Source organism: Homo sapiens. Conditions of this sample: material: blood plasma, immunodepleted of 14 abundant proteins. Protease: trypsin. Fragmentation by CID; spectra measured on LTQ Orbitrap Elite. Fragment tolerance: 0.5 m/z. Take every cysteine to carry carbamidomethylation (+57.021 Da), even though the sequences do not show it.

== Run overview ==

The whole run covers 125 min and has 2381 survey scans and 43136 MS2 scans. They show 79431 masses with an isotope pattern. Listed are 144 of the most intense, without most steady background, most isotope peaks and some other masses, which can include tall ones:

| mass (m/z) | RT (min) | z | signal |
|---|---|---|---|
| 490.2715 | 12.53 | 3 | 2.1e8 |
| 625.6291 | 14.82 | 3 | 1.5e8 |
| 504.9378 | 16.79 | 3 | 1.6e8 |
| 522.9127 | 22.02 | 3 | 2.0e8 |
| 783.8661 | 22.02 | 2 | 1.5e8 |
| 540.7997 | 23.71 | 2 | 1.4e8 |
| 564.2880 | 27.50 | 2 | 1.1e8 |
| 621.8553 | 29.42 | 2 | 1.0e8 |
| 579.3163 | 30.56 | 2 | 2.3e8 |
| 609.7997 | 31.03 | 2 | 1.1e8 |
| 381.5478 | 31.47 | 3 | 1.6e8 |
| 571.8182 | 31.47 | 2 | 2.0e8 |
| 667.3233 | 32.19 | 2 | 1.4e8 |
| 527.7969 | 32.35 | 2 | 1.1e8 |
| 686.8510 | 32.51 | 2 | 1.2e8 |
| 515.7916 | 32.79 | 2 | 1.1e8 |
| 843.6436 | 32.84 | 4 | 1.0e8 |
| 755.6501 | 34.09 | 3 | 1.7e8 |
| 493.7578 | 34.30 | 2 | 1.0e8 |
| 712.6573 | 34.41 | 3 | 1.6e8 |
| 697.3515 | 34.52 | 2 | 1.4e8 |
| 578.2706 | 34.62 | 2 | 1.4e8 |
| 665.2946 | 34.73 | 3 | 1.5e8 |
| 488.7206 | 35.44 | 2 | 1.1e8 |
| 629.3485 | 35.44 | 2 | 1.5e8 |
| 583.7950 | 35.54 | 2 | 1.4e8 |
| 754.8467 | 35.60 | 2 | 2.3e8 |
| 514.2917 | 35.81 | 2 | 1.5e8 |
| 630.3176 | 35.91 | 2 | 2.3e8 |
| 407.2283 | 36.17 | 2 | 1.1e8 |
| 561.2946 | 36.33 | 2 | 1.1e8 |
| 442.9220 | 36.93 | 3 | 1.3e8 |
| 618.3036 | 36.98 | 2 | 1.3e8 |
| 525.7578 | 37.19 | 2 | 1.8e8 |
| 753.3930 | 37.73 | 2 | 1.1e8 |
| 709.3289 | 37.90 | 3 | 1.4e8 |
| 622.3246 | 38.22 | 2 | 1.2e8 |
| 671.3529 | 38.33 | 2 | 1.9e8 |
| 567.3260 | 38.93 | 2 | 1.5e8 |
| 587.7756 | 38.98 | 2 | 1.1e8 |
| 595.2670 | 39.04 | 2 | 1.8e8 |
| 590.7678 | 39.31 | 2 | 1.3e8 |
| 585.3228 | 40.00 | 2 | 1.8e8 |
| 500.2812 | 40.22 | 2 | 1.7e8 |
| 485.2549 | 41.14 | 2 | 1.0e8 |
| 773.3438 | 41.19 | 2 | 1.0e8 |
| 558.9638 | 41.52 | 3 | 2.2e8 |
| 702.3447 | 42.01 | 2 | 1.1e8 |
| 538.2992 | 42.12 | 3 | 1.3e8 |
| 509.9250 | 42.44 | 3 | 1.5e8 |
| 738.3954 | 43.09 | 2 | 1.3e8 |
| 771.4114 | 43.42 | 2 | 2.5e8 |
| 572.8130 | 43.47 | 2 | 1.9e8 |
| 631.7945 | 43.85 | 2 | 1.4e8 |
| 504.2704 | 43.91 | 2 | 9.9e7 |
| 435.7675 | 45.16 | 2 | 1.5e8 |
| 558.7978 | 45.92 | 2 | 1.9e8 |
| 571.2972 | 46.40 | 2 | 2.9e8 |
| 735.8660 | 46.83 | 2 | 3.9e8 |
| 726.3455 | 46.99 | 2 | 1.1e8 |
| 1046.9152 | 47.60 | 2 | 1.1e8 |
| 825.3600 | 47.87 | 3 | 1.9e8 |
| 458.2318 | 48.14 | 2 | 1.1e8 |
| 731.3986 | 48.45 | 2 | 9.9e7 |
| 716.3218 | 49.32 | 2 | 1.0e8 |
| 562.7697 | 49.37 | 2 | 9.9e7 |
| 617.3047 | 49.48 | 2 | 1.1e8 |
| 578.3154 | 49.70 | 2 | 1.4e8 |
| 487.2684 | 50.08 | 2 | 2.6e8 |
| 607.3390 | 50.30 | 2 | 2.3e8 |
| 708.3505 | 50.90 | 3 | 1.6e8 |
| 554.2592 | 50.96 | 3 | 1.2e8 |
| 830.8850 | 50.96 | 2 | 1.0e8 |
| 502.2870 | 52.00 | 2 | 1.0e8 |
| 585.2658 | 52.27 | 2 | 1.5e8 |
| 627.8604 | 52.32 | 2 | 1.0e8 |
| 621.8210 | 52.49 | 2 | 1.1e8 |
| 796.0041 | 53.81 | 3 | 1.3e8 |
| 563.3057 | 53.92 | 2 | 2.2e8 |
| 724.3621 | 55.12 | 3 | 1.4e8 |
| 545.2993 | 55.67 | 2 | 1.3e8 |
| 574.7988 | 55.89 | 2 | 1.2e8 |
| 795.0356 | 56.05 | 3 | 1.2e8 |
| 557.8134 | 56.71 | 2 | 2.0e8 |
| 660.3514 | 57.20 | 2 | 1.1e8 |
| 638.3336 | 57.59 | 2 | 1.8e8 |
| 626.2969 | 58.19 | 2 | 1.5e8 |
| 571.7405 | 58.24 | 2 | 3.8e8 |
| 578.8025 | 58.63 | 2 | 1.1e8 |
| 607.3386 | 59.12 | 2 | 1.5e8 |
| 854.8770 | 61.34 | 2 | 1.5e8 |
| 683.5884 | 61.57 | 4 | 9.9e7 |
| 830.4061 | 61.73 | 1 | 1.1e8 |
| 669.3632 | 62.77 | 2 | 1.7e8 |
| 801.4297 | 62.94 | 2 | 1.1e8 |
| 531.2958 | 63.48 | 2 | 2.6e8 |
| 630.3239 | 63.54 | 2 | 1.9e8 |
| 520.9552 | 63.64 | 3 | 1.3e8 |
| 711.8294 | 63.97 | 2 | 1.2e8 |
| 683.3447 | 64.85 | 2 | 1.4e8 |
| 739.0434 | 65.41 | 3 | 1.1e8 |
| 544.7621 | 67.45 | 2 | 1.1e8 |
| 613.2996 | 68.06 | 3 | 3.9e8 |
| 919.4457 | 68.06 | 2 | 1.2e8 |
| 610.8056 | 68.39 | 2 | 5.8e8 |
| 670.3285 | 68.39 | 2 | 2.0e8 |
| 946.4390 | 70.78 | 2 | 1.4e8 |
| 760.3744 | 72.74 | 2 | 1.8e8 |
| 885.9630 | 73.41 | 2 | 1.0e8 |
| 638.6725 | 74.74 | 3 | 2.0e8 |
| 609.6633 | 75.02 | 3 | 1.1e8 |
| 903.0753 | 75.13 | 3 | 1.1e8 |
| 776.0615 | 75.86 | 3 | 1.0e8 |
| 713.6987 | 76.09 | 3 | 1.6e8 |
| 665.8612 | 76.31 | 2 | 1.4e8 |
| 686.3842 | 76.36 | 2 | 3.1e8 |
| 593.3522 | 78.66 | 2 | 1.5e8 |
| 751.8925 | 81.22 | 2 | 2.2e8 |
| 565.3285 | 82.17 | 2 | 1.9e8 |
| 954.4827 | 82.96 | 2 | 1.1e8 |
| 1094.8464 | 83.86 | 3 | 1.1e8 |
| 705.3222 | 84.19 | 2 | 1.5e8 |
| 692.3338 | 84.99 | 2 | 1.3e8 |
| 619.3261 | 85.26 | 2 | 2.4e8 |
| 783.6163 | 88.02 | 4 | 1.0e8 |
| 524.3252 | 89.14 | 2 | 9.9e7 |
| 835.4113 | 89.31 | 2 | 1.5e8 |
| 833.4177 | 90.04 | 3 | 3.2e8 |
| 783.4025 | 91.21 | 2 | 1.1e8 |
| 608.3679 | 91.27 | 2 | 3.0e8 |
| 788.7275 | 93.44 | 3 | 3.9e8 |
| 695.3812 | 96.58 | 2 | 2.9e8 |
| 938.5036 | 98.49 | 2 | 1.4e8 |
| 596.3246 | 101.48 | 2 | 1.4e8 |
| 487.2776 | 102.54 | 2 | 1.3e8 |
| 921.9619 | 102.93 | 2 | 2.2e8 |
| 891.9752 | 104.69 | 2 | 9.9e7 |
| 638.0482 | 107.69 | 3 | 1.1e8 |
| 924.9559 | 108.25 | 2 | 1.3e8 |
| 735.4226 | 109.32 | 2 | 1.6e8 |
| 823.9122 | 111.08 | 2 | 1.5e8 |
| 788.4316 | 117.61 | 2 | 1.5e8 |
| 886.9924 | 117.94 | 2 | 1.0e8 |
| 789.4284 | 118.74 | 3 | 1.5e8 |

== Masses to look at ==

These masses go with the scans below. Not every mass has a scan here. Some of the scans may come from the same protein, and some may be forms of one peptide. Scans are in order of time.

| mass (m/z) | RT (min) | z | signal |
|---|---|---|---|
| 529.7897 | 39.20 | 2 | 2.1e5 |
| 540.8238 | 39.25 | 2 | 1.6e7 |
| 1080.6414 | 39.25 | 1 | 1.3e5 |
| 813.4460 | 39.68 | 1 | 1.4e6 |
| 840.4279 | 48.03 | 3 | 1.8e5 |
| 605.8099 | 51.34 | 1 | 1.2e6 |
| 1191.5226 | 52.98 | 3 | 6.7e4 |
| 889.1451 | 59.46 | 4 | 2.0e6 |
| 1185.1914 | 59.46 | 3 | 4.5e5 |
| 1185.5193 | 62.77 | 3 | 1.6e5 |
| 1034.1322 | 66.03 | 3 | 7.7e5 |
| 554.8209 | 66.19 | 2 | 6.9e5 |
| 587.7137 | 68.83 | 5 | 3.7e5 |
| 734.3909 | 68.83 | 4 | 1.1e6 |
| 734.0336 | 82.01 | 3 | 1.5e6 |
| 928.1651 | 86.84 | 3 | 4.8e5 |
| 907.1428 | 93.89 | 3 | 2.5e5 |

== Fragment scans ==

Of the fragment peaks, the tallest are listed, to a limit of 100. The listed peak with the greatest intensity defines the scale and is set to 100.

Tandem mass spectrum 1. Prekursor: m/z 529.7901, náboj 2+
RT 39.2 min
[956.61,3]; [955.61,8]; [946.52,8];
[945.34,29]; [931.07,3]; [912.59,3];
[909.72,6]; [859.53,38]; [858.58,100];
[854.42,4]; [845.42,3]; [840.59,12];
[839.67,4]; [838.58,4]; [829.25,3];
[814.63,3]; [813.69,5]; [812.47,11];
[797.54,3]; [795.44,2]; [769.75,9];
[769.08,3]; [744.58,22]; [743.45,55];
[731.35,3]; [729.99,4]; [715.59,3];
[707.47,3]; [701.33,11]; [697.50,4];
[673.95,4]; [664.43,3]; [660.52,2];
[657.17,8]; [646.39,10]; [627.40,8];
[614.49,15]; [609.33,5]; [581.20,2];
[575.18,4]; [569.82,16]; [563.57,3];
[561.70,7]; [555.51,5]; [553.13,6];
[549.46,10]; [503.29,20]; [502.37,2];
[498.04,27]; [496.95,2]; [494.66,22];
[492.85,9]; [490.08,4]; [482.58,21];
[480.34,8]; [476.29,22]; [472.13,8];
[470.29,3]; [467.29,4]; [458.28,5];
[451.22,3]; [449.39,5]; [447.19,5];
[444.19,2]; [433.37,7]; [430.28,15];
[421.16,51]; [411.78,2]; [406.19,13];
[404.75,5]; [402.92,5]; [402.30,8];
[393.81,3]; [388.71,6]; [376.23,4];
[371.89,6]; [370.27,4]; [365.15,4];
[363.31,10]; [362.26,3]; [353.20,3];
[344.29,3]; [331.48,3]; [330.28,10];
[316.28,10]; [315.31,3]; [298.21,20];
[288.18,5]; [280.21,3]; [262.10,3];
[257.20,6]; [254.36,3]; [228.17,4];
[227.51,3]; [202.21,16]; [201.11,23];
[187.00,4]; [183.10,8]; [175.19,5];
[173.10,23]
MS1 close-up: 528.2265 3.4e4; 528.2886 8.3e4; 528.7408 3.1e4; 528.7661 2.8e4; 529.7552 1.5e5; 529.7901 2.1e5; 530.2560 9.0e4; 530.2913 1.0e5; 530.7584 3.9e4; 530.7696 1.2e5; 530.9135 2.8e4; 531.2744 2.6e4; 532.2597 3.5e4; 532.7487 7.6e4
Best candidate: LSS[+27.9949]PAVITDK
Reliability: 90%
Annotated peaks:
262.10: y2
476.29: y4
646.39: y6
743.45: y7
858.58: y8
201.11: b2
316.28: b3
797.54: b8
458.28: y4-18
183.10: b2-18
298.21: b3-18
173.10: a2
363.31: y3 or y7-18(2+)
744.58: y7+i
859.53: y8+i

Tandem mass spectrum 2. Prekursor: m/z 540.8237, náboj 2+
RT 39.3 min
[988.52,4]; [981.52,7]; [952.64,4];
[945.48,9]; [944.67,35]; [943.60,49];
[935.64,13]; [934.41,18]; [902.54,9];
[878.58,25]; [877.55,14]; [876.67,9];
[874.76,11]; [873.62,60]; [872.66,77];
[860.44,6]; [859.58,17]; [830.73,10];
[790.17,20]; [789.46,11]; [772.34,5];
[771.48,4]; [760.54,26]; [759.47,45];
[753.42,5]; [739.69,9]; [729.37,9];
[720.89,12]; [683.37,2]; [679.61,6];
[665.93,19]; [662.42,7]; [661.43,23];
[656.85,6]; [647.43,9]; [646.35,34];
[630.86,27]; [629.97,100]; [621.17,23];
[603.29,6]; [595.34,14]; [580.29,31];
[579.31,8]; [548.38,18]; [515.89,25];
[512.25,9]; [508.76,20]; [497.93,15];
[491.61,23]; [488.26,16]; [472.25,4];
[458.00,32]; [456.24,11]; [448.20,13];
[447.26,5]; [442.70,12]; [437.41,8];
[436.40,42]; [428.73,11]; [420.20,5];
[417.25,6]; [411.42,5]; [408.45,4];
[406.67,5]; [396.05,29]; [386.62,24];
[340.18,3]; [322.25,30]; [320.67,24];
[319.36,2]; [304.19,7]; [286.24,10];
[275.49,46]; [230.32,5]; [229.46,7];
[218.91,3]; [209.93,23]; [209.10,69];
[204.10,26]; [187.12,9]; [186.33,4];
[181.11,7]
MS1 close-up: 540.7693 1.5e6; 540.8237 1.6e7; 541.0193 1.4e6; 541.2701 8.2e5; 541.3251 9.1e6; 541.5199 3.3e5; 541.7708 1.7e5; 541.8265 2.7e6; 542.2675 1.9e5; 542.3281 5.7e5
Best candidate: HAIILLTDGK
Reliability: 99%
Annotated peaks:
204.10: y2
420.20: y4
646.35: y6
759.47: y7
872.66: y8
943.60: y9
472.25: y9(2+)
209.10: b2
322.25: b3
548.38: b5
661.43: b6
877.55: b8
934.41: b9
187.12: y2-17
304.19: b3-18
417.25: b4-18
859.58: b8-18
181.11: a2
647.43: y6+i
662.42: b6+i
760.54: y7+i
860.44: b8-18+i
944.67: y9+i

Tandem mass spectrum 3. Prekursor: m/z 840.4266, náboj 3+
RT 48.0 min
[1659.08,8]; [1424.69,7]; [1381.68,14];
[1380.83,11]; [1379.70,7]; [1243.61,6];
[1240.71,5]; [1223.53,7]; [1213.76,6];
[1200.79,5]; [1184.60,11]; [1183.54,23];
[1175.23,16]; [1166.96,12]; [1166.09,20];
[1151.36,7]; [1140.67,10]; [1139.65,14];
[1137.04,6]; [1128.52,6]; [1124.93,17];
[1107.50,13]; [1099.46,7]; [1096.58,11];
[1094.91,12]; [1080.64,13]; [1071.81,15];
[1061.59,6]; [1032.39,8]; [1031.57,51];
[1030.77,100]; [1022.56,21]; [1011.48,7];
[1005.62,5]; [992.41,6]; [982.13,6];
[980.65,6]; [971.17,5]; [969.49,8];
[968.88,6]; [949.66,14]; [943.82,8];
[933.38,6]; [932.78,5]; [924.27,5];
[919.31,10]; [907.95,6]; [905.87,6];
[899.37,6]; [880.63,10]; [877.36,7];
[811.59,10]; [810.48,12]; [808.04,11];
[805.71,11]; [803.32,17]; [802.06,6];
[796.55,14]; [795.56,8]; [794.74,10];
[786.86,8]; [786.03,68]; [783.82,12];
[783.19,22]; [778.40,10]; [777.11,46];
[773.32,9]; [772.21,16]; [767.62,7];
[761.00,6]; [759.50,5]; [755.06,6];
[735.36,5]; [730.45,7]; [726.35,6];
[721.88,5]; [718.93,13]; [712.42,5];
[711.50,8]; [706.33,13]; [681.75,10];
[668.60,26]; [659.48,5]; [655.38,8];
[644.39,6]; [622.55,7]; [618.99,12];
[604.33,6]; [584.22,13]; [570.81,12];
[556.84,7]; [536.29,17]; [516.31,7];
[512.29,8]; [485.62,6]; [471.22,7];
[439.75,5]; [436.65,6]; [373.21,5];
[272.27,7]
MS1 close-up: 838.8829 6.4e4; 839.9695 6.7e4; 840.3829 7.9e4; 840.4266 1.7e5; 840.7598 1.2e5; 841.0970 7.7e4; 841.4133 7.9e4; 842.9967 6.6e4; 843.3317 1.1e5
Best candidate: AVCKPVRCPAPVSFENGIYTPR via the M+1 peak
Reliability: 20%
Close rivals: AVCKPVRCPAPVSFEN[+0.9840]GIYTPR 15%; AVCKPVR[+0.9840]CPAPVSFENGIYTPR 15%
Annotated peaks (top candidate):
272.27: y2
373.21: y3
536.29: y4
706.33: y6
949.66: y8
1096.58: y9
1183.54: y10
1379.70: y12
982.13: y17(2+)
1030.77: y18(2+)
1094.91: y19(2+)
655.38: b6
1139.65: b10
618.99: b11(2+)
668.60: b12(2+)
803.32: y7-17
1140.67: b10+i
1184.60: y10+i

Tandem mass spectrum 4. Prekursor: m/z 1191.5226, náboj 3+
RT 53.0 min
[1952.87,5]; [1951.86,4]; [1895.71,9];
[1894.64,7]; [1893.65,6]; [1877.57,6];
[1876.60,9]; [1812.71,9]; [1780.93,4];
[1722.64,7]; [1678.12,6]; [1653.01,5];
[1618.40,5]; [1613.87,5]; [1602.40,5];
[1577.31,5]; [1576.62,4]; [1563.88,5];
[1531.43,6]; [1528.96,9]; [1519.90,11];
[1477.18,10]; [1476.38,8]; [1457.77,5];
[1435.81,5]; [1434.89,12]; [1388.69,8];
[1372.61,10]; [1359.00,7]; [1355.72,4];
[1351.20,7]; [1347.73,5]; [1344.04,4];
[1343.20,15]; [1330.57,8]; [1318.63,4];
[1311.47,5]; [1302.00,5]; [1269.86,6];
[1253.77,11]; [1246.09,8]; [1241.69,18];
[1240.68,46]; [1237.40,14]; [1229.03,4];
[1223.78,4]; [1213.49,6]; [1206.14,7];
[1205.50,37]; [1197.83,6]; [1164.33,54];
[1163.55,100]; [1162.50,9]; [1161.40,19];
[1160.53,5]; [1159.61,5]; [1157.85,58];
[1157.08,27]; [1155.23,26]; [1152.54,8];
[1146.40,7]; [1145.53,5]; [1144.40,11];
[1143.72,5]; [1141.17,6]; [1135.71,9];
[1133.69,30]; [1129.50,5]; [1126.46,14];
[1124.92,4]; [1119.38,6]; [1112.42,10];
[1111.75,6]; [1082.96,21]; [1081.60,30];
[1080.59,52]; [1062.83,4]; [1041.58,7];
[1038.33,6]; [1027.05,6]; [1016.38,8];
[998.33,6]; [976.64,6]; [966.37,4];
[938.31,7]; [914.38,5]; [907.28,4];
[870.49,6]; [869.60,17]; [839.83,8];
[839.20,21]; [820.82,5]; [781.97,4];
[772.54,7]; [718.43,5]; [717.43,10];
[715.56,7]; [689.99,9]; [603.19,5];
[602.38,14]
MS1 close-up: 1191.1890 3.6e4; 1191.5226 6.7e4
Best candidate: QCRPNGM[+15.9949]WDGETAVCDN[+0.9840]GAGHCPNPGISLGAVR via the M+2 peak
Reliability: 70%
Close rivals: QCRPN[+0.9840]GM[+15.9949]WDGETAVCDNGAGHCPNPGISLGAVR via the M+2 peak 5%; QCRPNGM[+15.9949]WDGETAVCDNGAGHCPNPGISLGAVR via the M+3 peak 5%
Deamidation and a 13C precursor both add about 1 Da.
Annotated peaks (top candidate):
602.38: y6
715.56: y7
772.54: y8
869.60: y9
1080.59: y11
1240.68: y12
1434.89: y14
781.97: y16(2+)
839.20: y17(2+)
1112.42: y22(2+)
1205.50: y24(2+)
1563.88: y30(2+)
1161.40: b9
1893.65: b16
1246.09: b22(2+)
1528.96: b28(2+)
1613.87: b30(2+)
1144.40: b9-17
1330.57: b11-17
1157.08: b21-18(2+)
1237.40: b22-18(2+) or b22-17(2+)
1519.90: b28-18(2+) or b13
603.19: y6+i
870.49: y9+i
1081.60: y11+i
1145.53: b9-17+i
1162.50: b9+i
1241.69: y12+i
1435.81: y14+i
1894.64: b16+i

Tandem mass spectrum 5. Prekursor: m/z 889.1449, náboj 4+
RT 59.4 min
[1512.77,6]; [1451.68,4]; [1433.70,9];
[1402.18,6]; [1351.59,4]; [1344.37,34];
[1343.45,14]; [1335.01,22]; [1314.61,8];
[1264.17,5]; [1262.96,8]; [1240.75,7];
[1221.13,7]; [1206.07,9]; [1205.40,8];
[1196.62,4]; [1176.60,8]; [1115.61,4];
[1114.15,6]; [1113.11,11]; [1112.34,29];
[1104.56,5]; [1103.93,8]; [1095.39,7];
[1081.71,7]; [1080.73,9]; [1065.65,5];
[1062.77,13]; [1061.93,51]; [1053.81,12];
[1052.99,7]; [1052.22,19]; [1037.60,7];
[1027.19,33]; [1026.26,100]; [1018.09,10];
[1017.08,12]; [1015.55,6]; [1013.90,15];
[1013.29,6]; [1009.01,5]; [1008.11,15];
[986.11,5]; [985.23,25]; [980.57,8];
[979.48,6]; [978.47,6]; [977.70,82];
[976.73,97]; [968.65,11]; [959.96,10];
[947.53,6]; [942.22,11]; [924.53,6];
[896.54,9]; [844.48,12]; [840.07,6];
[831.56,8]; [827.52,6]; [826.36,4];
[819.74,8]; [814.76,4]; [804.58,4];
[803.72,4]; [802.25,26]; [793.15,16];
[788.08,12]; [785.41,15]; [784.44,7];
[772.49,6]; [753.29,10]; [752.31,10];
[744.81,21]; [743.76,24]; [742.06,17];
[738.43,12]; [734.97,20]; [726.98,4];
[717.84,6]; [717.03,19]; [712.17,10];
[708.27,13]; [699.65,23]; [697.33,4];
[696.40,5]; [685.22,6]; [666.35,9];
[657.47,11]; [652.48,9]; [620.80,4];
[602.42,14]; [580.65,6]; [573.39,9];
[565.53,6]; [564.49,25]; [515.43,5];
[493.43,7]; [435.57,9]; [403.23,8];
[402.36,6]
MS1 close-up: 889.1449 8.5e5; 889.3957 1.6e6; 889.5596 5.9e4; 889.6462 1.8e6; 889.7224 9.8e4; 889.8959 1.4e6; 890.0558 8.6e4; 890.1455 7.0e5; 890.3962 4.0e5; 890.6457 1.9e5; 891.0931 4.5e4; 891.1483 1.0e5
Best candidate: QCRPNGMWDGETAVCDNGAGHCPNPGISLGAVR
Reliability: 99%
Annotated peaks:
402.36: y4
515.43: y5
602.42: y6
772.49: y8
1080.73: y11
1240.75: y12
896.54: y18(2+)
976.73: y19(2+)
1026.26: y20(2+)
1061.93: y21(2+)
1112.34: y22(2+)
742.06: y22(3+)
1176.60: y23(2+)
1205.40: y24(2+)
1262.96: y25(2+)
844.48: b7
573.39: b9(2+)
666.35: b11(2+)
717.03: b12(2+)
752.31: b13(2+)
1343.45: b24(2+)
1013.90: b28(3+)
826.36: b7-18
1081.71: y11+i

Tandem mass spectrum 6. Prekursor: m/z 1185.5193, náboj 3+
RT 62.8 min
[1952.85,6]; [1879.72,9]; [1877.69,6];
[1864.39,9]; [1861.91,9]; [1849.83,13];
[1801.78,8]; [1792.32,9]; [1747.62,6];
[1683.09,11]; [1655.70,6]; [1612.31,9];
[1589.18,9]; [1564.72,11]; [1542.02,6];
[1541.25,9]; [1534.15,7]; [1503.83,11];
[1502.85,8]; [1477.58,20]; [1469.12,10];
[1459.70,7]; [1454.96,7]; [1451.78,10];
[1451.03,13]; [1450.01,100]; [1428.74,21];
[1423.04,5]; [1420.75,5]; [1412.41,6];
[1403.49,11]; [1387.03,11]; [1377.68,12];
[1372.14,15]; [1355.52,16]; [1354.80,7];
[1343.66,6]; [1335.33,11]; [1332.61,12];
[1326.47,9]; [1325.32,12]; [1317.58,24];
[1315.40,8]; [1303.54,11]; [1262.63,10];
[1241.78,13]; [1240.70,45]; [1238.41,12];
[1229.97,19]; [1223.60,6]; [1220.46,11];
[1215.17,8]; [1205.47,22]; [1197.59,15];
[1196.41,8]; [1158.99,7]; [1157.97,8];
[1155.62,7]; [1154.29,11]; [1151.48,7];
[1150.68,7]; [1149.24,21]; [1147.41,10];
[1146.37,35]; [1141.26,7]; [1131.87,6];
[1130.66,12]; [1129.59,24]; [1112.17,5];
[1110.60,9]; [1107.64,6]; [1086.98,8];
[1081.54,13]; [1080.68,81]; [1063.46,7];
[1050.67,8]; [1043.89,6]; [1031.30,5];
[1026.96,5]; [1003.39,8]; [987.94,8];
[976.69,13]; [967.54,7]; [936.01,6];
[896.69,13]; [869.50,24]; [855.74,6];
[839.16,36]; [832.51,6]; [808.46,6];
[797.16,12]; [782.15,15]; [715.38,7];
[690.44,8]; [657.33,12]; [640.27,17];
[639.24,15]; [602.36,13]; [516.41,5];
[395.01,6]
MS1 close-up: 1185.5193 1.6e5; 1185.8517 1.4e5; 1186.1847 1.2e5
Against scan 5, the neutral mass is about 0.99 Da heavier. Shared peaks include that scan's y6, y11, y12, y18(2+), y19(2+), y22(2+), y24(2+) and y25(2+).
Best candidate: QCRPN[+0.9840]GMWDGETAVCDNGAGHCPNPGISLGAVR
Reliability: 85%
Annotated peaks:
602.36: y6
715.38: y7
869.50: y9
1080.68: y11
1240.70: y12
1377.68: y13
782.15: y16(2+)
839.16: y17(2+)
896.69: y18(2+)
976.69: y19(2+)
1112.17: y22(2+)
1205.47: y24(2+)
1262.63: y25(2+)
1355.52: y26(2+)
1450.01: y28(2+)
657.33: b5
1031.30: b8
516.41: b8(2+)
1146.37: b9
1332.61: b11
1157.97: b21(2+)
1238.41: b22(2+)
1343.66: b24(2+)
1420.75: b26(2+)
1477.58: b27(2+)
1223.60: y12-17
967.54: y19-18(2+)
639.24: b5-18
640.27: b5-17
1315.40: b11-17
987.94: b17-18(2+)
1149.24: b21-18(2+)
1003.39: a8
1081.54: y11+i
1147.41: b9+i
1241.78: y12+i

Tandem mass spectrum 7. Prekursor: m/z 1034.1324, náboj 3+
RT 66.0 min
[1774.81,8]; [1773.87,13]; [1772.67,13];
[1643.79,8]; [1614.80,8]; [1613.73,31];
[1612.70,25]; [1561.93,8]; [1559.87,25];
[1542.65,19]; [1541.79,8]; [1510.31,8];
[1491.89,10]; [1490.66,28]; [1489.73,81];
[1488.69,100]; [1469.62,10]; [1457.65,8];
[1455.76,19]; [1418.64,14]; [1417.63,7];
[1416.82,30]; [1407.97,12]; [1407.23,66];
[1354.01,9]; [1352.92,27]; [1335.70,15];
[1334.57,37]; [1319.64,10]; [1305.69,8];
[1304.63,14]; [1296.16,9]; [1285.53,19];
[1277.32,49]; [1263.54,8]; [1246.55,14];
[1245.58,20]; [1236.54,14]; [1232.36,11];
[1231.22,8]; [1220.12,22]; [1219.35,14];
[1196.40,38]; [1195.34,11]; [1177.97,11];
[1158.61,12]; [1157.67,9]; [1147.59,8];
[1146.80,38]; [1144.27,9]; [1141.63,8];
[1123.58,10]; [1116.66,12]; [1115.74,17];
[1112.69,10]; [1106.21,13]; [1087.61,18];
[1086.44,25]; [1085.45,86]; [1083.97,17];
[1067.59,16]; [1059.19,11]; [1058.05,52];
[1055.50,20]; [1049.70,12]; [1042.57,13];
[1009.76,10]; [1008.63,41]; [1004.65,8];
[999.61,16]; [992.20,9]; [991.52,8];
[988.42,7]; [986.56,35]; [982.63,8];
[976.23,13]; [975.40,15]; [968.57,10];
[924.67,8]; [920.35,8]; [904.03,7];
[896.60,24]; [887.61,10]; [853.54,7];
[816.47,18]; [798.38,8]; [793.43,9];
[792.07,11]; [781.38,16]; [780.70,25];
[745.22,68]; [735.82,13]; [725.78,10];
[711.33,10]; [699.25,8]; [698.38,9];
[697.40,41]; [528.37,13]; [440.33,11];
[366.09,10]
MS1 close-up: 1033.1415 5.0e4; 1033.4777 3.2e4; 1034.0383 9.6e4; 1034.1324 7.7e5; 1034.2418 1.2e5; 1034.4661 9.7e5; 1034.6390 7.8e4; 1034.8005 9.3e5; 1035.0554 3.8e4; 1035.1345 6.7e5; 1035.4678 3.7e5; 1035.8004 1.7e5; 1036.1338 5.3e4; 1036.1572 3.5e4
Best candidate: K[+27.9949]LYDYCDVPQCAAPSFDCGKPQVEPK
Reliability: 70%
Close rivals: [+27.9949]-KLYDYCDVPQCAAPSFDCGKPQVEPK 10%
Localization is not certain.
Annotated peaks (top candidate):
697.40: y6
1042.57: y9
1157.67: y10
1304.63: y11
1488.69: y13
745.22: y13(2+)
1559.87: y14
780.70: y14(2+)
1008.63: y18(2+)
1058.05: y19(2+)
1115.74: y20(2+)
1277.32: y22(2+)
1334.57: y23(2+)
711.33: b5
986.56: b7
1085.45: b8
1612.70: b13
1613.73: y15-17
999.61: y18-18(2+)
1407.23: y24-18(2+)
735.82: b11(2+) or y13-18(2+)
698.38: y6+i
1086.44: b8+i
1305.69: y11+i
1489.73: y13+i
1614.80: y15-17+i

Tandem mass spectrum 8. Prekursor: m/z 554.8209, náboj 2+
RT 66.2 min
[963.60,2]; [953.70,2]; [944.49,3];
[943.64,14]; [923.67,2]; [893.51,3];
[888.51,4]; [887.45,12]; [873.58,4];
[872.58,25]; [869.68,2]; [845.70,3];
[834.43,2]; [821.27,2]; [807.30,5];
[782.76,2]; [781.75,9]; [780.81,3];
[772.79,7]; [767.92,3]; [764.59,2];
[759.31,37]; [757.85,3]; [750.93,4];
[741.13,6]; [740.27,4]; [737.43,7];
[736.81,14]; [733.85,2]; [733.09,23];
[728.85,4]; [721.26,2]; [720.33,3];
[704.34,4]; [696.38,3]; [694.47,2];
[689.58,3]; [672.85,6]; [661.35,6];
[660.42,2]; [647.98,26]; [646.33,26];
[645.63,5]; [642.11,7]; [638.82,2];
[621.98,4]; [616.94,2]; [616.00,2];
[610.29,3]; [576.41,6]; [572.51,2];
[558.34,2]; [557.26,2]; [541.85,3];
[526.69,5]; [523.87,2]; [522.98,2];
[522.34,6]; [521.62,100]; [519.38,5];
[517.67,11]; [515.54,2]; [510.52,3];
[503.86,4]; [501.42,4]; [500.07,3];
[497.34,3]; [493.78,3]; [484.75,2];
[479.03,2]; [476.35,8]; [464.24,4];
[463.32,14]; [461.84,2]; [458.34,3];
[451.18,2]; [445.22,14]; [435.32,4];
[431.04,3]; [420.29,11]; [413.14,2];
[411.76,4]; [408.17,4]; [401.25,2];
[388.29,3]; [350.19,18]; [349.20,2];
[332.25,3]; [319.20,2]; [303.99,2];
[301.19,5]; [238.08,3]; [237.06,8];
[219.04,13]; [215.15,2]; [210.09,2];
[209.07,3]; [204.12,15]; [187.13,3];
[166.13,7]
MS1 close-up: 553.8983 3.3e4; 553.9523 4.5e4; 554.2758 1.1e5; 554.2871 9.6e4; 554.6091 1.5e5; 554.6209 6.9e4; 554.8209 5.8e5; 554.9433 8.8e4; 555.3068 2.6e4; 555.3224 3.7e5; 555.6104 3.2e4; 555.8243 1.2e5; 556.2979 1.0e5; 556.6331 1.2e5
Relative to scan 2, the neutral mass is about 27.99 Da heavier. The peaks in common include that scan's y2, y4, y6, y7, y8 and y9. Shifted by that mass: that scan's b2 to 237.06, b3 to 350.19, b5 to 576.41, b6 to 689.58.
Best candidate: [+27.9949]-HAIILLTDGK
Reliability: 85%
Annotated peaks:
204.12: y2
319.20: y3
420.29: y4
646.33: y6
759.31: y7
872.58: y8
943.64: y9
166.13: b1
237.06: b2
350.19: b3
463.32: b4
576.41: b5
689.58: b6
187.13: y2-17
301.19: y3-18
219.04: b2-18
332.25: b3-18
445.22: b4-18
887.45: b8-18
209.07: a2
435.32: a4
464.24: b4+i
873.58: y8+i
888.51: b8-18+i

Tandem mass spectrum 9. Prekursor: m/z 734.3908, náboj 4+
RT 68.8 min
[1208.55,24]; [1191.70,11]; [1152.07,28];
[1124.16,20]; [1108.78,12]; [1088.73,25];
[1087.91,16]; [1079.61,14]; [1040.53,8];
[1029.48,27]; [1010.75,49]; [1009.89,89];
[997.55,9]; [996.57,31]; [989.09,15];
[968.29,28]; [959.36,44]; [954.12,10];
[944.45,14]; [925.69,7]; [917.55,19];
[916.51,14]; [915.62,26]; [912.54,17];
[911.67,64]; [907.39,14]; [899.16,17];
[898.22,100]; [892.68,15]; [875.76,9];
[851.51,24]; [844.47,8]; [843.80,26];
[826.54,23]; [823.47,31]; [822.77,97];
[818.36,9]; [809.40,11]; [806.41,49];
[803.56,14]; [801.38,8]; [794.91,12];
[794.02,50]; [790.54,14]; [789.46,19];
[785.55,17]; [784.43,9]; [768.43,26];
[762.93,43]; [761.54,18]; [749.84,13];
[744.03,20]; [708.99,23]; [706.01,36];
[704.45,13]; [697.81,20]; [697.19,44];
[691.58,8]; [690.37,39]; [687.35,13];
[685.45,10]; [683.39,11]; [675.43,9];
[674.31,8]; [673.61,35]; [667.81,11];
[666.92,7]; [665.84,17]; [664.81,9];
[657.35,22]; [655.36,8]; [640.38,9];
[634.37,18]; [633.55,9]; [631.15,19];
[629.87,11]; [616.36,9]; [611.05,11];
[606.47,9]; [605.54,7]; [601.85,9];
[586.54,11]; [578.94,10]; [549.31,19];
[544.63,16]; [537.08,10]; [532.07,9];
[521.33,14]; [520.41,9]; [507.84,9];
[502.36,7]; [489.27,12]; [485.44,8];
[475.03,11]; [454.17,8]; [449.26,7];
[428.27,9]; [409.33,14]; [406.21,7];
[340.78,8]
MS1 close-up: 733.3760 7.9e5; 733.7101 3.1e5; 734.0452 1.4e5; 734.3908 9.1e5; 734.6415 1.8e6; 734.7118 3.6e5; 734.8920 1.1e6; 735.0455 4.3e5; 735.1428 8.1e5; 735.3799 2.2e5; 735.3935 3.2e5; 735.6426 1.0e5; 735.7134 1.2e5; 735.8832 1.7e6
Best candidate: DKYILQGVTSWGLGCARPNKPGVYVR
Reliability: 99%
Annotated peaks:
690.37: y6
1029.48: y9
794.02: y14(2+)
822.77: y15(2+)
959.36: y17(2+)
1009.89: y18(2+)
673.61: y18(3+)
1087.91: y20(2+)
898.22: y24(3+)
520.41: b4
761.54: b6
917.55: b8
875.76: b16(2+)
502.36: b4-18
616.36: b5-17
818.36: b7 or y7

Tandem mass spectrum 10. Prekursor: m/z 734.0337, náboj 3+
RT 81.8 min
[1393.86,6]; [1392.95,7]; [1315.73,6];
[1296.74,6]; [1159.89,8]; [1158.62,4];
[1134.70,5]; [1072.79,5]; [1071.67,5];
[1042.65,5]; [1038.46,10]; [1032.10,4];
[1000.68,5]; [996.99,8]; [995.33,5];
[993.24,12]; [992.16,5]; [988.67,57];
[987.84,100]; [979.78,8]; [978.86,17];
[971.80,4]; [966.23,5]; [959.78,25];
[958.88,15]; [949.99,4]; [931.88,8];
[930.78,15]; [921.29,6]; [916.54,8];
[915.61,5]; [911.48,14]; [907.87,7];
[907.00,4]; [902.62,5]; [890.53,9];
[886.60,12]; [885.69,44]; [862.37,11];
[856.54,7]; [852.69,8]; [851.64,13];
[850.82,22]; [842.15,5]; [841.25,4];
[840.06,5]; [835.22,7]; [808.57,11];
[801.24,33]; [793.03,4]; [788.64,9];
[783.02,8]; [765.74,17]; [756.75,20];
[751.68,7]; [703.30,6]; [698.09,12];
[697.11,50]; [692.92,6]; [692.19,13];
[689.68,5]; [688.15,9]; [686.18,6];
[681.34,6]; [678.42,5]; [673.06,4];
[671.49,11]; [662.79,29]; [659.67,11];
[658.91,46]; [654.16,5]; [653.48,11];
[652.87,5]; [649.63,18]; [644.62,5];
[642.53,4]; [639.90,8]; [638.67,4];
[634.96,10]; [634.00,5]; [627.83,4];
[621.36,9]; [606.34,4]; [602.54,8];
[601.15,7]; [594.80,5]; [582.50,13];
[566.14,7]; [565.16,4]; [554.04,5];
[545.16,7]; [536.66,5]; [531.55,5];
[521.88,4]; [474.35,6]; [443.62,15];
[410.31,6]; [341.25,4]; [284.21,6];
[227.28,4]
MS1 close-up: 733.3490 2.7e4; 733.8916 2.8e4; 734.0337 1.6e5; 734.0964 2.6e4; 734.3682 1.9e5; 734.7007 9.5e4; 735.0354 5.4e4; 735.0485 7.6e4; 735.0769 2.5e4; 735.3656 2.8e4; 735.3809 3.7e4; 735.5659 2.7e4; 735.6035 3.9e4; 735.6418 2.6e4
Best candidate: [+27.9949]-VVGGCVAHPHSWPWQVSLR
Reliability: 70%
Annotated peaks:
474.35: y4
788.64: y6
885.69: y7
1071.67: y8
1158.62: y9
697.11: y11(2+)
765.74: y12(2+)
801.24: y13(2+)
850.82: y14(2+)
930.78: y15(2+)
958.88: y16(2+)
987.84: y17(2+)
227.28: b2
284.21: b3
341.25: b4
671.49: b7
808.57: b8
1042.65: b10
521.88: b10(2+)
1315.73: b12
886.60: y7+i
1072.79: y8+i

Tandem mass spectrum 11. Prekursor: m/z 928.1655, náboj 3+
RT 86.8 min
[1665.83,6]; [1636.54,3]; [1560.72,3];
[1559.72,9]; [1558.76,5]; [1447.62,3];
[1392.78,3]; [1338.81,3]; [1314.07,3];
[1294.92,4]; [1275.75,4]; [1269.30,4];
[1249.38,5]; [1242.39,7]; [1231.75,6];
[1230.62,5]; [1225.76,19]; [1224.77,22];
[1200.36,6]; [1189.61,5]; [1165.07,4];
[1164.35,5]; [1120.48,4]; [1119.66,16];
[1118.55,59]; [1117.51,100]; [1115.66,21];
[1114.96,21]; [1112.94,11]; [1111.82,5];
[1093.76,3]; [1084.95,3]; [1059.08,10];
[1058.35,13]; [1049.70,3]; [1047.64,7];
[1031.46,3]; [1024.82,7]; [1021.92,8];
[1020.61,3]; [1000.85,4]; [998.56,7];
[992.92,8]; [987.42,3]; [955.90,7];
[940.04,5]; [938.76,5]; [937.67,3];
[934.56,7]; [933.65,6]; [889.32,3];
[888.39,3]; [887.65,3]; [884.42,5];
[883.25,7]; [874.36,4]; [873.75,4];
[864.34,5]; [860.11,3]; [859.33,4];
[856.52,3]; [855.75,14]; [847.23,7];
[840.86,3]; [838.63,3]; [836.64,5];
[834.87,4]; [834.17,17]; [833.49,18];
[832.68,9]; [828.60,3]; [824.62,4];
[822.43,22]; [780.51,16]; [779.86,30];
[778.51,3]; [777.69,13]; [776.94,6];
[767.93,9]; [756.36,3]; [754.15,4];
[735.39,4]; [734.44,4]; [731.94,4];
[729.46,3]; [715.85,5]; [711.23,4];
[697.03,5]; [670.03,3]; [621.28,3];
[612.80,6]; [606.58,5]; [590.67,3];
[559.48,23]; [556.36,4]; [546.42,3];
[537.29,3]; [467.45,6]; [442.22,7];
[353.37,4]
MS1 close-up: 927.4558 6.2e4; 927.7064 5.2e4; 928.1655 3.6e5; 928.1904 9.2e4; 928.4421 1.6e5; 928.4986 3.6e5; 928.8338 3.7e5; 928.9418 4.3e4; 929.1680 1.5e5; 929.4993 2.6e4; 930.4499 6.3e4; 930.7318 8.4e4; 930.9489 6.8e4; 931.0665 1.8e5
Best candidate: LSSPAVITDKVIPACLPSPNYVVADR
Reliability: 99%
Annotated peaks:
933.65: y8
1020.61: y9
1117.51: y10
1230.62: y11
1558.76: y14
779.86: y14(2+)
1058.35: y19(2+)
1114.96: y20(2+)
1164.35: y21(2+)
832.68: y23(3+)
1111.82: b11
1224.77: b12
1392.78: b14
697.03: b14(2+)
1665.83: b16
833.49: b16(2+)
1112.94: b21(2+)
855.75: y24-18(3+)
537.29: b6-18
767.93: b15-18(2+)
559.48: y5 or y10(2+)
1118.55: y10+i
1225.76: b12+i

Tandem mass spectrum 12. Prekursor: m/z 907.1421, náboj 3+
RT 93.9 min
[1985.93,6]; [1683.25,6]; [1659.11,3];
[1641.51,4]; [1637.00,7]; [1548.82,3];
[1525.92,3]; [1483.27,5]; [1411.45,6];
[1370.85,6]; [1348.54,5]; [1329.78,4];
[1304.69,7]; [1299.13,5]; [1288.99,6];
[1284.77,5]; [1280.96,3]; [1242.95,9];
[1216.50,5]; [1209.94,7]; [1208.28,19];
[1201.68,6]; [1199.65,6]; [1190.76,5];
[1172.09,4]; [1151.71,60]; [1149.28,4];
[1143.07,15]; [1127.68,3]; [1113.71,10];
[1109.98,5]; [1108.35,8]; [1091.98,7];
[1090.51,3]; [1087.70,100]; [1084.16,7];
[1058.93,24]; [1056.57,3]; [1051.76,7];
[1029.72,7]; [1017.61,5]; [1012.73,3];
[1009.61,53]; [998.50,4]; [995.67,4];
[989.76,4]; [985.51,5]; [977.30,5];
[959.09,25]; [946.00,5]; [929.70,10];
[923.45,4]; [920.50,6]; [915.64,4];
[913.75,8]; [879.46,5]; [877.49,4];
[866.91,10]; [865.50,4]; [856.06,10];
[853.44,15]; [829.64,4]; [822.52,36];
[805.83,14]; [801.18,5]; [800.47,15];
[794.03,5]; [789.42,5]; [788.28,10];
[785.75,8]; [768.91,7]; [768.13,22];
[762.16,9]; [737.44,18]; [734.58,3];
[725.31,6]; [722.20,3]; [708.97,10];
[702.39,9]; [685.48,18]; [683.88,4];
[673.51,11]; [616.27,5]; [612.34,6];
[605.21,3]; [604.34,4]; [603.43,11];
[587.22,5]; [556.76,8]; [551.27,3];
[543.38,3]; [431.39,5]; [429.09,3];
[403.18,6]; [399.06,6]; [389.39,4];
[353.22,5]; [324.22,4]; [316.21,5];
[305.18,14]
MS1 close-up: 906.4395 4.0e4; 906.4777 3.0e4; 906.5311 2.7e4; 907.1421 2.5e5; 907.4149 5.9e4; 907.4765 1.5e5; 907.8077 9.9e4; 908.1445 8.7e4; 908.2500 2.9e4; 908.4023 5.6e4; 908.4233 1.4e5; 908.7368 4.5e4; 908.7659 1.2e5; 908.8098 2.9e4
Relative to scan 9, this peptide measures about 215.13 Da lighter. The peaks in common include that scan's y9, y14(2+), y15(2+), y17(2+), y18(2+) and y20(2+). Shifted by that mass, divided by the ion's charge: scan 9's b4 to 305.18 (b2 here), b8 to 702.39 (b6 here), b16(2+) to 768.13 (b14(2+) here).
Best candidate: [+27.9949]-YILQGVTSWGLGCARPNKPGVYVR
Reliability: 85%
Annotated peaks:
1029.72: y9
708.97: y12(2+)
737.44: y13(2+)
794.03: y14(2+)
822.52: y15(2+)
959.09: y17(2+)
1009.61: y18(2+)
1058.93: y19(2+)
1087.70: y20(2+)
1151.71: y21(2+)
1208.28: y22(2+)
805.83: y22(3+)
305.18: b2
603.43: b5
702.39: b6
768.13: b14(2+)
800.47: y7-18
685.48: b6-17
673.51: y18(3+) or y6-17
762.16: b21(3+) or y21-18(3+)
1143.07: y21-17(2+) or y21-18(2+)
604.34: b5+i

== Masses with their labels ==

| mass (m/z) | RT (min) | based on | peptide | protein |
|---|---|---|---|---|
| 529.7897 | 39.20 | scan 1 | LSS[+27.9949]PAVITDK | PLG |
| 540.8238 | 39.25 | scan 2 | HAIILLTDGK | C2 |
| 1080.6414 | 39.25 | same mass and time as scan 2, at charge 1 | HAIILLTDGK | C2 |
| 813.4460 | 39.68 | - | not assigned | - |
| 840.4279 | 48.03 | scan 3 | AVCKPVRCPAPVSFENGIYTPR via the M+1 peak (only a guess) | C2, if the peptide is right |
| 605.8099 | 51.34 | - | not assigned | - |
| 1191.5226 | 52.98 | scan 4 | QCRPNGM[+15.9949]WDGETAVCDN[+0.9840]GAGHCPNPGISLGAVR via the M+2 peak (uncertain) | C2 |
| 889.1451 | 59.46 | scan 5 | QCRPNGMWDGETAVCDNGAGHCPNPGISLGAVR | C2 |
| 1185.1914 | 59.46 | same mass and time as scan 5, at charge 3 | QCRPNGMWDGETAVCDNGAGHCPNPGISLGAVR | C2 |
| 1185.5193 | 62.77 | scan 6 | QCRPN[+0.9840]GMWDGETAVCDNGAGHCPNPGISLGAVR | C2 |
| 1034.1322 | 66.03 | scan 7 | K[+27.9949]LYDYCDVPQCAAPSFDCGKPQVEPK (uncertain) | PLG, if the peptide is right |
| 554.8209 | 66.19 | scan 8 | [+27.9949]-HAIILLTDGK | C2 |
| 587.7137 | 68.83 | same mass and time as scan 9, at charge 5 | DKYILQGVTSWGLGCARPNKPGVYVR | PLG |
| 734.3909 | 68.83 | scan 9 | DKYILQGVTSWGLGCARPNKPGVYVR | PLG |
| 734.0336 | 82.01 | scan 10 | [+27.9949]-VVGGCVAHPHSWPWQVSLR (uncertain) | PLG, if the peptide is right |
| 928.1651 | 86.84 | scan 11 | LSSPAVITDKVIPACLPSPNYVVADR | PLG |
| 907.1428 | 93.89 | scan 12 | [+27.9949]-YILQGVTSWGLGCARPNKPGVYVR | PLG |

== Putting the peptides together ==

- Scans 1, 9, 11 and 12: 4 peptides of Plasminogen (PLG, P00747). These scans cover residues 671-696 and 770-795 of its 810 residues. Scans 7 and 10 may belong here too.
- Scans 2, 4, 5, 6 and 8: 2 peptides of Complement C2 (C2, P06681). These scans cover residues 130-162 and 369-378 of its 752 residues. Scan 3 may belong here too.